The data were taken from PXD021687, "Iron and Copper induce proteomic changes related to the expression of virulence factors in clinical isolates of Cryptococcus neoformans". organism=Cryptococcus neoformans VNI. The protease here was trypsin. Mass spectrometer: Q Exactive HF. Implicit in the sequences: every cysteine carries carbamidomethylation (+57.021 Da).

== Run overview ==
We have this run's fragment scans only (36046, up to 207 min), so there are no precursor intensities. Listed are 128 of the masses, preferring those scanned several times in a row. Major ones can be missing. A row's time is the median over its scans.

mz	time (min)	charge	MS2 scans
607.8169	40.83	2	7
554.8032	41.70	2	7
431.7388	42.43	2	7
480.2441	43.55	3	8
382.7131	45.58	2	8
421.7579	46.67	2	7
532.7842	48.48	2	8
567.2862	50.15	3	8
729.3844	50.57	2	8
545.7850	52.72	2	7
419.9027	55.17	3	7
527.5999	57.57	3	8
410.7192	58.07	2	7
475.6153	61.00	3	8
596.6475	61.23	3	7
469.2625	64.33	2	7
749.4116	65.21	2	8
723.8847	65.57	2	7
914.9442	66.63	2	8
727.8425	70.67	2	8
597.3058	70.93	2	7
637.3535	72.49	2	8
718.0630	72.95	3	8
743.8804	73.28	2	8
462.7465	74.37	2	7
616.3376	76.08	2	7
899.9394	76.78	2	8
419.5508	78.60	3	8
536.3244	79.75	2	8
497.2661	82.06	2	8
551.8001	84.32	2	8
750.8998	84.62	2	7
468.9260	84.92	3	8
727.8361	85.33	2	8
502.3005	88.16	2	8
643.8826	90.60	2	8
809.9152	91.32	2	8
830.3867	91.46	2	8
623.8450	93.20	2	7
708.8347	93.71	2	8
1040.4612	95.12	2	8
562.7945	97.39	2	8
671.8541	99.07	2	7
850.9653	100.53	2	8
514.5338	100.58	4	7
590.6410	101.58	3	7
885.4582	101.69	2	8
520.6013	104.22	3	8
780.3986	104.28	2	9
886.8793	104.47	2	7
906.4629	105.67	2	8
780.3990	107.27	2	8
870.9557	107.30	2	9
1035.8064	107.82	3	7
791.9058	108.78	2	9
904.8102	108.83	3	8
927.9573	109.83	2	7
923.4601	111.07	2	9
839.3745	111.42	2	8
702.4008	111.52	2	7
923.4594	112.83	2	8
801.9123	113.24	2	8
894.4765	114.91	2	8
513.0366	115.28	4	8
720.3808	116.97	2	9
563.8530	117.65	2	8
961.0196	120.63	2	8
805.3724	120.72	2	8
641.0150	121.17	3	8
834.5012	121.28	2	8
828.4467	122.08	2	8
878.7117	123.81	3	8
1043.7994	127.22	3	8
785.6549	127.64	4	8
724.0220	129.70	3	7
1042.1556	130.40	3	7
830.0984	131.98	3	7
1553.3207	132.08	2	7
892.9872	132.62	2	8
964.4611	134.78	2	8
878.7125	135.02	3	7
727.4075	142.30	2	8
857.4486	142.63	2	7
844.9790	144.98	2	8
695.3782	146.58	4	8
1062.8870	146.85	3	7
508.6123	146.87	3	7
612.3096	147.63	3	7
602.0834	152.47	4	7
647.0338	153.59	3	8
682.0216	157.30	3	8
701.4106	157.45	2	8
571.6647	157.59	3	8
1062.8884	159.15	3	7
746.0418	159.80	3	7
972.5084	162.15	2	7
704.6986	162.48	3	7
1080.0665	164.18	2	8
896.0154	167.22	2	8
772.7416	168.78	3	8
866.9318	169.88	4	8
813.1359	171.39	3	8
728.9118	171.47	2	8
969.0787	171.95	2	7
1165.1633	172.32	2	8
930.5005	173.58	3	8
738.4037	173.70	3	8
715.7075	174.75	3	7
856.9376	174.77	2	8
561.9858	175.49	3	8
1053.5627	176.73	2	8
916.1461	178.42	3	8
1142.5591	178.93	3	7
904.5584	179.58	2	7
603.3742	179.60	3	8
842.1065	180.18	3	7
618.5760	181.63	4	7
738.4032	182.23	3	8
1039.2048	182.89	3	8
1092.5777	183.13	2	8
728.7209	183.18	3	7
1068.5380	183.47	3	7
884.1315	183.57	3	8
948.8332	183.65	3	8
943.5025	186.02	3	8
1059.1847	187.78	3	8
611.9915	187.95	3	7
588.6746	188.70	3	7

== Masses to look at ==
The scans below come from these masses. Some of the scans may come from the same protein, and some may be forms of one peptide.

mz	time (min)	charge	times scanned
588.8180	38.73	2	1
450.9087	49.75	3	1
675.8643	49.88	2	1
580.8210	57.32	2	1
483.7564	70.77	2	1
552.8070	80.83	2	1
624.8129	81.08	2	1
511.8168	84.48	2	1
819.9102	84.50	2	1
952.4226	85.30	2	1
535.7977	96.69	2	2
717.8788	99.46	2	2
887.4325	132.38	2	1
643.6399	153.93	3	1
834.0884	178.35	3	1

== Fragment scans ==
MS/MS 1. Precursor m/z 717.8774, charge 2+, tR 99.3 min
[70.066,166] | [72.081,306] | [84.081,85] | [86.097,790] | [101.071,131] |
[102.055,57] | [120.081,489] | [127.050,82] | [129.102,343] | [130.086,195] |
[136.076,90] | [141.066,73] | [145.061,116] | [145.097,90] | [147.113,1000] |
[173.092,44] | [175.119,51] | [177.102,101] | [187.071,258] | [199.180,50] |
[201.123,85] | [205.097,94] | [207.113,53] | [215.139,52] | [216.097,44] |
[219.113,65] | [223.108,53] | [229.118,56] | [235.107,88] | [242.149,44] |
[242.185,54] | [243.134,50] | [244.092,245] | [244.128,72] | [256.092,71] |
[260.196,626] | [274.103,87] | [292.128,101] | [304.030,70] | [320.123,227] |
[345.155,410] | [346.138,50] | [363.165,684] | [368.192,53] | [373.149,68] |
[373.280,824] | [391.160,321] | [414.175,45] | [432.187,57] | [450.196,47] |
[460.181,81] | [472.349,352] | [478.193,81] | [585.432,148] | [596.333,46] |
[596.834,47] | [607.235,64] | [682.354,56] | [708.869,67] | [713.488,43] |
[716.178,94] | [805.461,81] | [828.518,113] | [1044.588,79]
Matches: no reliable match

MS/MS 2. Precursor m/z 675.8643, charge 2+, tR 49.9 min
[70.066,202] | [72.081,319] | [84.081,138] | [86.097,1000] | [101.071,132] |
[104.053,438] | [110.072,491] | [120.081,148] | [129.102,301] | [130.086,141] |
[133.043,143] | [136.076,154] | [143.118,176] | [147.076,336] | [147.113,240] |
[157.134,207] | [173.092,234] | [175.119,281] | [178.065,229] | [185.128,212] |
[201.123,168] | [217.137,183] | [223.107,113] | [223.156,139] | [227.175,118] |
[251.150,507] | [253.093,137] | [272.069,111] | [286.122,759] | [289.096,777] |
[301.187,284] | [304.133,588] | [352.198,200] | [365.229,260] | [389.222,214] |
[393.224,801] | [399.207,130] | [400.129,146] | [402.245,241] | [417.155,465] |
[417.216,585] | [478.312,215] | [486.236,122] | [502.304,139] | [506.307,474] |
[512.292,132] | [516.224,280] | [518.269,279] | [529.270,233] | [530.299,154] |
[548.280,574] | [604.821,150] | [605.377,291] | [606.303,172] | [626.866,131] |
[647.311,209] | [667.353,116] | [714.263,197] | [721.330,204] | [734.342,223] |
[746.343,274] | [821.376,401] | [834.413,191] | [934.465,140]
Matches: {"AALHLVNDDINR": "90%"}
Source protein: Uncharacterized protein (CNAG_03558, J9VQM6)
Fragment assignments:
175.119 → y1 +R
402.245 → y3 +IN
746.343 → y6 +NDD
548.280 → y9^2+ +HLV
604.821 → y10^2+ +L
393.224 → b4
506.307 → b5 +L
605.377 → b6 +V
365.229 → a4
478.312 → a5
667.353 → parent-17^2+
72.081 → Imm-V
86.097 → Imm-L/I
110.072 → Imm-H

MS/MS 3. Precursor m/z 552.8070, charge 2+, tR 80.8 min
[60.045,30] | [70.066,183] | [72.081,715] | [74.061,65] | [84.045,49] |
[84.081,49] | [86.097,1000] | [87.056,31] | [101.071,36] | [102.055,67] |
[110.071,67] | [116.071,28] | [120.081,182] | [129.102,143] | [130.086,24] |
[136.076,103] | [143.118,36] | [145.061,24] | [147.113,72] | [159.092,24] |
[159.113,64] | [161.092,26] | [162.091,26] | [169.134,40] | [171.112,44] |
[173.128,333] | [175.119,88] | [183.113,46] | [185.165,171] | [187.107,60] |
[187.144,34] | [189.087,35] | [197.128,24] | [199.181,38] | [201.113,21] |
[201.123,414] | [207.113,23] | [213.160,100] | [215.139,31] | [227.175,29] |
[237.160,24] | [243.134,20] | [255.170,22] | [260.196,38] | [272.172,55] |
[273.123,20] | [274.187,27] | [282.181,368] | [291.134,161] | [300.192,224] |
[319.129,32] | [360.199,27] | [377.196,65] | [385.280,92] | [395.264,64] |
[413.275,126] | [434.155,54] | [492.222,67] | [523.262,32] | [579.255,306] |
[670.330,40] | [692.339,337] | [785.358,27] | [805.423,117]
Matches: {"LSVILSDMAR": "99%"}
Source protein: WD repeat and SOF domain-containing protein 1 (CNAG_07956, T2BP66)
Fragment assignments:
175.119 → y1 +R
377.196 → y3 +MA
492.222 → y4 +D
579.255 → y5 +S
692.339 → y6 +L
805.423 → y7 +I
201.123 → b2 +LS
300.192 → b3 +V
413.275 → b4 +I
183.113 → b2-18
282.181 → b3-18
395.264 → b4-18
173.128 → a2
385.280 → a4
159.113 → int. SV-28
185.165 → int. VI-28
187.107 → int. SV
199.181 → int. IL-28
213.160 → int. VI
227.175 → int. IL
60.045 → Imm-S
72.081 → Imm-V
86.097 → Imm-L/I

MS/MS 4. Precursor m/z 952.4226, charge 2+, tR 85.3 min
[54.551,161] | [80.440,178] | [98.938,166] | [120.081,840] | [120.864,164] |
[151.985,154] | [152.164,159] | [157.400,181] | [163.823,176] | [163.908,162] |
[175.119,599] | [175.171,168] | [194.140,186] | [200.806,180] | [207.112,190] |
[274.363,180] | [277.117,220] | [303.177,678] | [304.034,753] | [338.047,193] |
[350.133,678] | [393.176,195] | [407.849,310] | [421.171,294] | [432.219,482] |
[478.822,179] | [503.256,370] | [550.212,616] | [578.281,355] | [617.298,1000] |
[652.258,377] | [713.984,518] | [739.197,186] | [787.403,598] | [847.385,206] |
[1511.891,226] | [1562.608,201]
Matches: {"FSDAEFEQYGINAEQR": "99%"}
Source protein: Rds1 protein (CNAG_06267, J9W2Y1)
Fragment assignments:
175.119 → y1 +R
303.177 → y2 +Q
432.219 → y3 +E
503.256 → y4 +A
617.298 → y5 +N
787.403 → y7 +GI
350.133 → b3 +FSD
421.171 → b4 +A
550.212 → b5 +E
207.112 → a2
393.176 → a4
277.117 → int. EF
120.081 → Imm-F

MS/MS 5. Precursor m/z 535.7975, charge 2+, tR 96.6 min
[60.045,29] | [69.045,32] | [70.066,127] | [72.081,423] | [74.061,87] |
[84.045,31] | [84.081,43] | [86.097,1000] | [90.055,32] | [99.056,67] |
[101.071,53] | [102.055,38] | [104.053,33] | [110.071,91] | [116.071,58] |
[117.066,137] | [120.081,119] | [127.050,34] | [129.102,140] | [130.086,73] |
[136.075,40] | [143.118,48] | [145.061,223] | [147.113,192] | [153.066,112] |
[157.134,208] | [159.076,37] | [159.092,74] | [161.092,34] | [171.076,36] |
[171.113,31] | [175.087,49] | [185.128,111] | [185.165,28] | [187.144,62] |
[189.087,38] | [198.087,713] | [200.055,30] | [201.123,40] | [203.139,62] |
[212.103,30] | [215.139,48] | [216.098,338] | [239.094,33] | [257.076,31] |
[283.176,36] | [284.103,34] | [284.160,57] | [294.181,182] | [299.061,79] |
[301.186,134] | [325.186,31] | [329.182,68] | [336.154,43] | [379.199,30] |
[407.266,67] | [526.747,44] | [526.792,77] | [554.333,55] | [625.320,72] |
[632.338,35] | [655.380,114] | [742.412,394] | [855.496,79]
Matches: {"GSALSTFLFK": "99%"}
Source protein: WD repeat and SOF domain-containing protein 1 (CNAG_07956, T2BP66)
Fragment assignments:
147.113 → y1 +K
294.181 → y2 +F
407.266 → y3 +L
554.333 → y4 +F
655.380 → y5 +T
742.412 → y6 +S
855.496 → y7 +L
145.061 → b2 +GS
216.098 → b3 +A
329.182 → b4 +L
129.102 → y1-18
130.086 → y1-17
127.050 → b2-18
198.087 → b3-18
117.066 → a2
301.186 → a4
526.792 → parent-18^2+
157.134 → int. AL-28
159.076 → int. SA
161.092 → int. ST-28
171.076 → int. ST-18
185.128 → int. AL
189.087 → int. ST
201.123 → int. LS
336.154 → int. STF
60.045 → Imm-S
74.061 → Imm-T
84.081 → Imm-K-17
86.097 → Imm-L/I
120.081 → Imm-F

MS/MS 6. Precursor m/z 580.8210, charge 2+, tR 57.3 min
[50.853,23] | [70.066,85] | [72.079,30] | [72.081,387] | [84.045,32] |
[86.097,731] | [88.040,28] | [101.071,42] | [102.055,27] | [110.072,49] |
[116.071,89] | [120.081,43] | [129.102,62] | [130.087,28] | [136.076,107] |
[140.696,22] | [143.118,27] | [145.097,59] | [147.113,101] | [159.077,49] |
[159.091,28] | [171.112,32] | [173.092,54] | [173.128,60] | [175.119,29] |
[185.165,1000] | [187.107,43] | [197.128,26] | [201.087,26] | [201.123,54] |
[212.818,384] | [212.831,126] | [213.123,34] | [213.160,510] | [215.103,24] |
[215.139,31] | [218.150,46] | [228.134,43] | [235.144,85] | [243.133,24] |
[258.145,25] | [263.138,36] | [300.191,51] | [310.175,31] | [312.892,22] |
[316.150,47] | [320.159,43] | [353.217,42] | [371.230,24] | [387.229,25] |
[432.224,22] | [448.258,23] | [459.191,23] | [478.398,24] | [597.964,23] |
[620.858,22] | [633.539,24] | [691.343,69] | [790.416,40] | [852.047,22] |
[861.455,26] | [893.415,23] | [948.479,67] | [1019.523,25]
Matches: {"LVSAVNEMVAK": "99%"}
Source protein: Arginase (CNAG_03542, J9VQL1)
Fragment assignments:
147.113 → y1 +K
218.150 → y2 +A
448.258 → y4 +MV
691.343 → y6 +NE
790.416 → y7 +V
861.455 → y8 +A
948.479 → y9 +S
213.160 → b2 +LV
300.191 → b3 +S
371.230 → b4 +A
129.102 → y1-18
130.087 → y1-17
201.123 → y2-17
353.217 → b4-18
185.165 → a2
143.118 → int. AV-28
159.077 → int. SA
171.112 → int. AV
187.107 → int. VS
258.145 → int. VSA
72.081 → Imm-V
84.045 → Imm-E-18
86.097 → Imm-L/I
102.055 → Imm-E

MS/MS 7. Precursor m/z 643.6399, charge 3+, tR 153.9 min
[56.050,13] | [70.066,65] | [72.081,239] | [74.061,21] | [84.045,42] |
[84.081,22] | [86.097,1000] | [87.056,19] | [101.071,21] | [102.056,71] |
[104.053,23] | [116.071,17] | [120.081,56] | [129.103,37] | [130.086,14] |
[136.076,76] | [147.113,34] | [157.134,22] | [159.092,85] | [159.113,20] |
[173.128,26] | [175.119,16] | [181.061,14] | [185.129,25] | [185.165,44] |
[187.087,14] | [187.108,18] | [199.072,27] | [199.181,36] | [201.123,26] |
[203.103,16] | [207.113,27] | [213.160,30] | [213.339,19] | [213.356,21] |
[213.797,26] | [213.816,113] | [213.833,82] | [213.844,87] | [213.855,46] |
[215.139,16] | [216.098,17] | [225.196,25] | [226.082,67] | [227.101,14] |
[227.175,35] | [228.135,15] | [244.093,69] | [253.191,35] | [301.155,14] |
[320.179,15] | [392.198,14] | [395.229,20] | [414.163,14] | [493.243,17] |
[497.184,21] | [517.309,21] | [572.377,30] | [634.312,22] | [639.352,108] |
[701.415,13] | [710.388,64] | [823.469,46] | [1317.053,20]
Matches: no peptide assigned

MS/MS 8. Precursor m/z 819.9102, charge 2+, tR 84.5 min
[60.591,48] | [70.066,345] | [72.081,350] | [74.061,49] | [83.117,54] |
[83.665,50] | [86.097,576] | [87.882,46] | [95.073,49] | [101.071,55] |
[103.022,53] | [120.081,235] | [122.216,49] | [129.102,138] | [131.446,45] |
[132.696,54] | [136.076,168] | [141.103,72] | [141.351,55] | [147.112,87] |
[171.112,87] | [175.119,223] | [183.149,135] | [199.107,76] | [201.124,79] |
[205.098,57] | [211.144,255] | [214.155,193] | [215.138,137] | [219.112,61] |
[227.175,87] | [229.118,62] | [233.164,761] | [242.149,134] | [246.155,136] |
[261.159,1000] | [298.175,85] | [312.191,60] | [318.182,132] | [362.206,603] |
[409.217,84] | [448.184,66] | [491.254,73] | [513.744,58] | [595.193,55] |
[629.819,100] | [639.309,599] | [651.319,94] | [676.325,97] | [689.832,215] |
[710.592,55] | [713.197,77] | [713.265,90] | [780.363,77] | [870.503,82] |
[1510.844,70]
Matches: {"FITPLSEAENQYAR": "99%"}
Source protein: Inositol hexakisphosphate and diphosphoinositol-pentakisphosphate kinase (CNAG_02161, J9VSQ9)
Fragment assignments:
175.119 → y1 +R
246.155 → y2 +A
409.217 → y3 +Y
651.319 → y5 +NQ
780.363 → y6 +E
639.309 → y11^2+
689.832 → y12^2+ +T
261.159 → b2 +FI
362.206 → b3 +T
233.164 → a2
171.112 → int. TP-28
183.149 → int. PL-28
199.107 → int. TP
201.124 → int. LS
211.144 → int. PL
215.138 → int. IT
298.175 → int. PLS
312.191 → int. ITP
70.066 → Imm-P
74.061 → Imm-T
86.097 → Imm-L/I
101.071 → Imm-Q
120.081 → Imm-F
136.076 → Imm-Y

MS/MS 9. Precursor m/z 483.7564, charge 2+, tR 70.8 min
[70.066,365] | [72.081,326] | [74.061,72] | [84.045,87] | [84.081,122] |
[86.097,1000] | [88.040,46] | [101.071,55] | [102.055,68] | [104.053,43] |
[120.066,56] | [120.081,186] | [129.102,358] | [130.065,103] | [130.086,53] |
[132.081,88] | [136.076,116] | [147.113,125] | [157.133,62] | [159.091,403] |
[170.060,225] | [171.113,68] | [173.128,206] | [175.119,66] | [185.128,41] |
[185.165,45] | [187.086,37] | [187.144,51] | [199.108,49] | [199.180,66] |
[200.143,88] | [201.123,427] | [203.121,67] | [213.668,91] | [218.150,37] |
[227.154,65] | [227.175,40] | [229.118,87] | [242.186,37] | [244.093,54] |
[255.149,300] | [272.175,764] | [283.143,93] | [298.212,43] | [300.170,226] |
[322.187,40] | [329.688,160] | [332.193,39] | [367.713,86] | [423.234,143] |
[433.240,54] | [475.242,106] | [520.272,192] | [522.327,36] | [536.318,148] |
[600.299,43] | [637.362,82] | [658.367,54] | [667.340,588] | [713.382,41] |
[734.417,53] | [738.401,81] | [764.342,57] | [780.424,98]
Matches: {"WLFSTNAK": "99%"}
Source protein: Cytochrome c oxidase subunit 1 (COI, Q85SZ7)
Fragment assignments:
147.113 → y1 +K
218.150 → y2 +A
332.193 → y3 +N
433.240 → y4 +T
520.272 → y5 +S
667.340 → y6 +F
780.424 → y7 +L
300.170 → b2 +WL
129.102 → y1-18
130.086 → y1-17
201.123 → y2-17
272.175 → a2
475.242 → parent-17^2+
74.061 → Imm-T
84.081 → Imm-K-17
86.097 → Imm-L/I
120.081 → Imm-F
159.091 → Imm-W

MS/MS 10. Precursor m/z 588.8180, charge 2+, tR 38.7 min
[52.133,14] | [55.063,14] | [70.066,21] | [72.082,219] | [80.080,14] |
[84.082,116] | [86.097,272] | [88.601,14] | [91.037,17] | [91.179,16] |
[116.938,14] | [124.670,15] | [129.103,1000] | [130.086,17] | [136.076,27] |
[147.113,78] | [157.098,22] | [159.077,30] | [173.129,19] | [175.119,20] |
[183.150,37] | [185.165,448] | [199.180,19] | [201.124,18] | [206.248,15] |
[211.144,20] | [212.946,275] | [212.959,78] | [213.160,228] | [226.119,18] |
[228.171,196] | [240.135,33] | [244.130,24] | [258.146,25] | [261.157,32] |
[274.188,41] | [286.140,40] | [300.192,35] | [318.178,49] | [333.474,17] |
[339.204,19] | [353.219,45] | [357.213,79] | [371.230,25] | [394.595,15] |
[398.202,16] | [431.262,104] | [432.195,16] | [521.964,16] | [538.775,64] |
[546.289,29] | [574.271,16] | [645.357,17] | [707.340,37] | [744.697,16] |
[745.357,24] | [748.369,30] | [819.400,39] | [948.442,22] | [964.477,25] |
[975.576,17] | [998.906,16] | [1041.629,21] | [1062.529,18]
Compared with scan 6, the neutral mass is about 15.99 Da heavier. The peaks in common include that scan's b2, b3, b4 and y1. Moved by the same mass: that scan's y6 to 707.340, y9 to 964.477.
Matches: {"LVSAVNEM[Oxidation]VAK": "98%"}
Source protein: Arginase (CNAG_03542, J9VQL1)
Fragment assignments:
147.113 → y1 +K
707.340 → y6
964.477 → y9 +SAV
213.160 → b2 +LV
300.192 → b3 +S
371.230 → b4 +A
129.103 → y1-18
130.086 → y1-17
201.124 → y2-17
353.219 → b4-18
185.165 → a2
240.135 → int. VSA-18
258.146 → int. VSA
357.213 → int. VSAV
72.082 → Imm-V
84.082 → Imm-K-17
86.097 → Imm-L/I

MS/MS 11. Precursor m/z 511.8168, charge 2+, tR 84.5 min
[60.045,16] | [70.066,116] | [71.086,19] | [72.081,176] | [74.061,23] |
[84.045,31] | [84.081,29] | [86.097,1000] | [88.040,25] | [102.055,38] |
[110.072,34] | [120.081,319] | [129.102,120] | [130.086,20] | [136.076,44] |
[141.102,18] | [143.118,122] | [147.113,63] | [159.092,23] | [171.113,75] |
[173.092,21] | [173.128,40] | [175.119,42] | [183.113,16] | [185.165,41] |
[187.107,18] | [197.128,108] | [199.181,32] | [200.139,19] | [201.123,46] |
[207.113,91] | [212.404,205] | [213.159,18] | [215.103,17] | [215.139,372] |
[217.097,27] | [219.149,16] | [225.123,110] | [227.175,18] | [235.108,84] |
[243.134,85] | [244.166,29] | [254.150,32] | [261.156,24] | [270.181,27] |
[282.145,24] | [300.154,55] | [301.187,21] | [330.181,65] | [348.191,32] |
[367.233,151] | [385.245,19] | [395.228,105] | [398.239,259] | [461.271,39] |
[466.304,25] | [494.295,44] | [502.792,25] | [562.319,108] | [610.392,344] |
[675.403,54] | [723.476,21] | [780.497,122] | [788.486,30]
Matches: {"ELGLVLPGPK": "99%"}
Source protein: Inositol hexakisphosphate and diphosphoinositol-pentakisphosphate kinase (CNAG_02161, J9VSQ9)
Fragment assignments:
147.113 → y1 +K
244.166 → y2 +P
301.187 → y3 +G
398.239 → y4 +P
610.392 → y6 +VL
723.476 → y7 +L
780.497 → y8 +G
243.134 → b2 +EL
300.154 → b3 +G
129.102 → y1-18
130.086 → y1-17
225.123 → b2-18
282.145 → b3-18
395.228 → b4-18
494.295 → b5-18
102.055 → a1
215.139 → a2
143.118 → int. LG-28
171.113 → int. LG
185.165 → int. LV-28
213.159 → int. LV
270.181 → int. GLV
367.233 → int. VLPG
70.066 → Imm-P
72.081 → Imm-V
84.045 → Imm-E-18
84.081 → Imm-K-17
86.097 → Imm-L/I
Looks chimeric with: FSLLTSLNK (2+), giving b2 235.108, y2 261.156, b3 348.191, y4 461.271, b5 562.319, y6 675.403, y7 788.486

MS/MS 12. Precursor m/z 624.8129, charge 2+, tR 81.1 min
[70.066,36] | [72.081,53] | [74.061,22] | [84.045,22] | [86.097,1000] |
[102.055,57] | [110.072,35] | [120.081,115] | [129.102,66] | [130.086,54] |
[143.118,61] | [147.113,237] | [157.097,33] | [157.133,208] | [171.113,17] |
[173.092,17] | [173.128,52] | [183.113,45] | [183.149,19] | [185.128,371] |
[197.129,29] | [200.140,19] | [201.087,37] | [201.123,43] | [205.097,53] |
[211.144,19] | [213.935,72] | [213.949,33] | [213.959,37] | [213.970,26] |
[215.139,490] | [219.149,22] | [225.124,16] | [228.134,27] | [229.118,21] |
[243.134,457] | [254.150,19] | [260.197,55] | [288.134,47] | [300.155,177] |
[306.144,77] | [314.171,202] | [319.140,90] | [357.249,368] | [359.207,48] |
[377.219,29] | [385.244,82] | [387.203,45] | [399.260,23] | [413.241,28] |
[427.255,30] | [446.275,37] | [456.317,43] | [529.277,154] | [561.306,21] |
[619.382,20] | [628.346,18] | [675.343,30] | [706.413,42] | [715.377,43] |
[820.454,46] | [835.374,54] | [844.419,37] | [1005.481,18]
Matches: none found
Several fragments fit a peptide of similar m/z: LAELNSYVPIK (2+), giving y1 147.113, b2 185.128, y2 260.197, b3 314.171, y3 357.249, b4 427.255, y4 456.317, y5 619.382, y6 706.413, y7 820.454

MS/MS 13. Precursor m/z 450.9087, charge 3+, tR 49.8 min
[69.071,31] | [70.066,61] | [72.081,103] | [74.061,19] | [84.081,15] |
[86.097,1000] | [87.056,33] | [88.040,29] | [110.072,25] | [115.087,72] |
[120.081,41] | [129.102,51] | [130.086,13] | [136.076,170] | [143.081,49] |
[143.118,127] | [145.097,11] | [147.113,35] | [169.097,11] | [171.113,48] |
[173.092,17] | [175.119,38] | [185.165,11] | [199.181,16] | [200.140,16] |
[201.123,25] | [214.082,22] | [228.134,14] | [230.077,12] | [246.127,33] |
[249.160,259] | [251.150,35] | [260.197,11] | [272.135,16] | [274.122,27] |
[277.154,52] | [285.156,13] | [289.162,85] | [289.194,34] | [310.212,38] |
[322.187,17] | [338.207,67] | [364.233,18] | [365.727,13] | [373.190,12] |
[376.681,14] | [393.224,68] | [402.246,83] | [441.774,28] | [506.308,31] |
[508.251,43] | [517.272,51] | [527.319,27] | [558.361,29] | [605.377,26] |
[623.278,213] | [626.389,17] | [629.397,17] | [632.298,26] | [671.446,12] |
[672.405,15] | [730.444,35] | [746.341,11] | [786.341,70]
Same neutral mass as scan 2, at another charge and at about the same time. The peaks in common include that scan's b4, b5, b6, y1, y3 and y6.
Matches: {"AALHLVNDDINR": "99%"}
Source protein: Uncharacterized protein (CNAG_03558, J9VQM6)
Fragment assignments:
175.119 → y1 +R
289.162 → y2 +N
402.246 → y3 +I
517.272 → y4 +D
632.298 → y5 +D
746.341 → y6 +N
143.081 → b2 +AA
393.224 → b4 +LH
506.308 → b5 +L
605.377 → b6 +V
272.135 → y2-17
115.087 → a2
200.140 → int. IN-28
228.134 → int. IN
230.077 → int. ND
251.150 → int. LH
322.187 → int. ALH
364.233 → int. LHL
72.081 → Imm-V
86.097 → Imm-L/I
87.056 → Imm-N
88.040 → Imm-D
110.072 → Imm-H

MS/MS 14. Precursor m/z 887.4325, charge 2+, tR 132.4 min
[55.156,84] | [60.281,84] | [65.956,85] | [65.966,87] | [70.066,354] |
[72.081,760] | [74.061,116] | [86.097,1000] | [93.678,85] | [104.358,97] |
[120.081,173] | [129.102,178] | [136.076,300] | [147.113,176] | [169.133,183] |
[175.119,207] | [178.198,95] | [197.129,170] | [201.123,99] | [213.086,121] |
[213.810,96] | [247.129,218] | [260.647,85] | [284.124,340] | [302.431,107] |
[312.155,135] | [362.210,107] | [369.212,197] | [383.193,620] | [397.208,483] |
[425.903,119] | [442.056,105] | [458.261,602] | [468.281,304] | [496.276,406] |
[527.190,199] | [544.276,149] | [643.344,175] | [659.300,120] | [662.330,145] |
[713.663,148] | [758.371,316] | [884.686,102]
Matches: {"VPDALFDPAWLNMER": "98%"}
Source protein: WD repeat and SOF domain-containing protein 1 (CNAG_07956, T2BP66)
Fragment assignments:
175.119 → y1 +R
662.330 → y5
197.129 → b2 +VP
312.155 → b3 +D
383.193 → b4 +A
496.276 → b5 +L
643.344 → b6 +F
758.371 → b7 +D
169.133 → a2
468.281 → a5
213.086 → int. PD
284.124 → int. PDA
397.208 → int. PDAL
544.276 → int. PDALF
659.300 → int. PDALFD
70.066 → Imm-P
72.081 → Imm-V
86.097 → Imm-L/I
120.081 → Imm-F

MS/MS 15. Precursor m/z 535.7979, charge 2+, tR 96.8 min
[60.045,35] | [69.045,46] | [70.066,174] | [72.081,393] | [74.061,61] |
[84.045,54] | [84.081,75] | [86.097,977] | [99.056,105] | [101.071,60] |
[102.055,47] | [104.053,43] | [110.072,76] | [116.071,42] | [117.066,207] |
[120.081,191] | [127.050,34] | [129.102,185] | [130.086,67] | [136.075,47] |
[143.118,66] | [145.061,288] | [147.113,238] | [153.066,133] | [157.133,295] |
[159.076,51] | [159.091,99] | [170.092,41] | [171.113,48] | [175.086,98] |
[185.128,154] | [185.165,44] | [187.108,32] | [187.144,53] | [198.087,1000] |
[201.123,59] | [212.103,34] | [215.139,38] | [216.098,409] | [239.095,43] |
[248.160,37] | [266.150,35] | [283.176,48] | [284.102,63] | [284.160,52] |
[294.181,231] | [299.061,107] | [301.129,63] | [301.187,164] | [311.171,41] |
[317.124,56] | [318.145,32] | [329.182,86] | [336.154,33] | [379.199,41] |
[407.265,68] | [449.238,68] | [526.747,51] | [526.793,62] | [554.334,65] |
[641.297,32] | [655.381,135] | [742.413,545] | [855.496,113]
The same precursor as scan 5 and at about the same time. Recurring here: scan 5's b4, y1, y2, y3, y4, y5, y6 and y7.
Matches: {"GSALSTFLFK": "99%"}
Source protein: WD repeat and SOF domain-containing protein 1 (CNAG_07956, T2BP66)
Fragment assignments:
147.113 → y1 +K
294.181 → y2 +F
407.265 → y3 +L
554.334 → y4 +F
655.381 → y5 +T
742.413 → y6 +S
855.496 → y7 +L
145.061 → b2 +GS
216.098 → b3 +A
329.182 → b4 +L
129.102 → y1-18
130.086 → y1-17
127.050 → b2-18
198.087 → b3-18
311.171 → b4-18
117.066 → a2
301.187 → a4
526.793 → parent-18^2+
157.133 → int. AL-28
159.076 → int. SA
185.128 → int. AL
201.123 → int. LS
318.145 → int. STF-18
336.154 → int. STF
449.238 → int. LSTF
60.045 → Imm-S
74.061 → Imm-T
84.081 → Imm-K-17
86.097 → Imm-L/I
120.081 → Imm-F

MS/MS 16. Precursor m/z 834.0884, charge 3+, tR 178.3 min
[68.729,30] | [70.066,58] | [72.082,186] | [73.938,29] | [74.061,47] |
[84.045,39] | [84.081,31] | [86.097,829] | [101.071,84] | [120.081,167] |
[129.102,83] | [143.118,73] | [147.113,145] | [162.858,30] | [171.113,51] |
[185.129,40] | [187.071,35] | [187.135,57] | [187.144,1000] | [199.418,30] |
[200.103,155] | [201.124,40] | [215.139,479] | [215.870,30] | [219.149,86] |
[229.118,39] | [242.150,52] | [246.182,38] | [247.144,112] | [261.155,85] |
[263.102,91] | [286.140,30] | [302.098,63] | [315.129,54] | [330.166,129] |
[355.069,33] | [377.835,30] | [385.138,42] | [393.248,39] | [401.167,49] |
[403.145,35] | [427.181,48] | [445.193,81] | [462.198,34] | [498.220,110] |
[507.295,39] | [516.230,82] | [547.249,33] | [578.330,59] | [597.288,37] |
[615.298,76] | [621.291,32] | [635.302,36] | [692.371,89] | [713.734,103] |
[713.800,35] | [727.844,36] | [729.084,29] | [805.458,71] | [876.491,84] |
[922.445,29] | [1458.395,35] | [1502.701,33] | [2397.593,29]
Matches: unknown

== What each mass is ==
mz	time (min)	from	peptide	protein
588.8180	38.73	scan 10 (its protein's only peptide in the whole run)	LVSAVNEM[Oxidation]VAK	Arginase (J9VQL1) (rests on one peptide)
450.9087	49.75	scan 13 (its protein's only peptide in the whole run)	AALHLVNDDINR	Uncharacterized protein (J9VQM6) (rests on one peptide)
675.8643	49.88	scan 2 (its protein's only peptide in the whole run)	AALHLVNDDINR	Uncharacterized protein (J9VQM6) (rests on one peptide)
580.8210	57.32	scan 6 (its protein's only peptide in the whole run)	LVSAVNEMVAK	Arginase (J9VQL1) (rests on one peptide)
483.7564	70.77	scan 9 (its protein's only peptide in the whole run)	WLFSTNAK	COI (rests on one peptide)
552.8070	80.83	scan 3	LSVILSDMAR	WD repeat and SOF domain-containing protein 1 (T2BP66)
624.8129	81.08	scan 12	unassigned	-
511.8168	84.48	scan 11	ELGLVLPGPK	Inositol hexakisphosphate and diphosphoinositol-pentakisphosphate kinase (J9VSQ9)
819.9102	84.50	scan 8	FITPLSEAENQYAR	Inositol hexakisphosphate and diphosphoinositol-pentakisphosphate kinase (J9VSQ9)
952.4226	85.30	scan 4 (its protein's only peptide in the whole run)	FSDAEFEQYGINAEQR	Rds1 protein (J9W2Y1) (rests on one peptide)
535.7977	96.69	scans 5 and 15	GSALSTFLFK	WD repeat and SOF domain-containing protein 1 (T2BP66)
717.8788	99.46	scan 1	unassigned	-
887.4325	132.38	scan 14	VPDALFDPAWLNMER	WD repeat and SOF domain-containing protein 1 (T2BP66)
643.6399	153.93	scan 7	unassigned	-
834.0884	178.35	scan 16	unassigned	-

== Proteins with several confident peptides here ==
- Scans 3, 5, 14 and 15: 3 peptides of WD repeat and SOF domain-containing protein 1 (CNAG_07956, T2BP66). These scans cover residues 521-530, 582-591 and 621-635 of its 789 residues.
- Scans 8 and 11: 2 peptides of Inositol hexakisphosphate and diphosphoinositol-pentakisphosphate kinase (CNAG_02161, J9VSQ9). These scans cover residues 181-190 and 338-351 of its 1117 residues.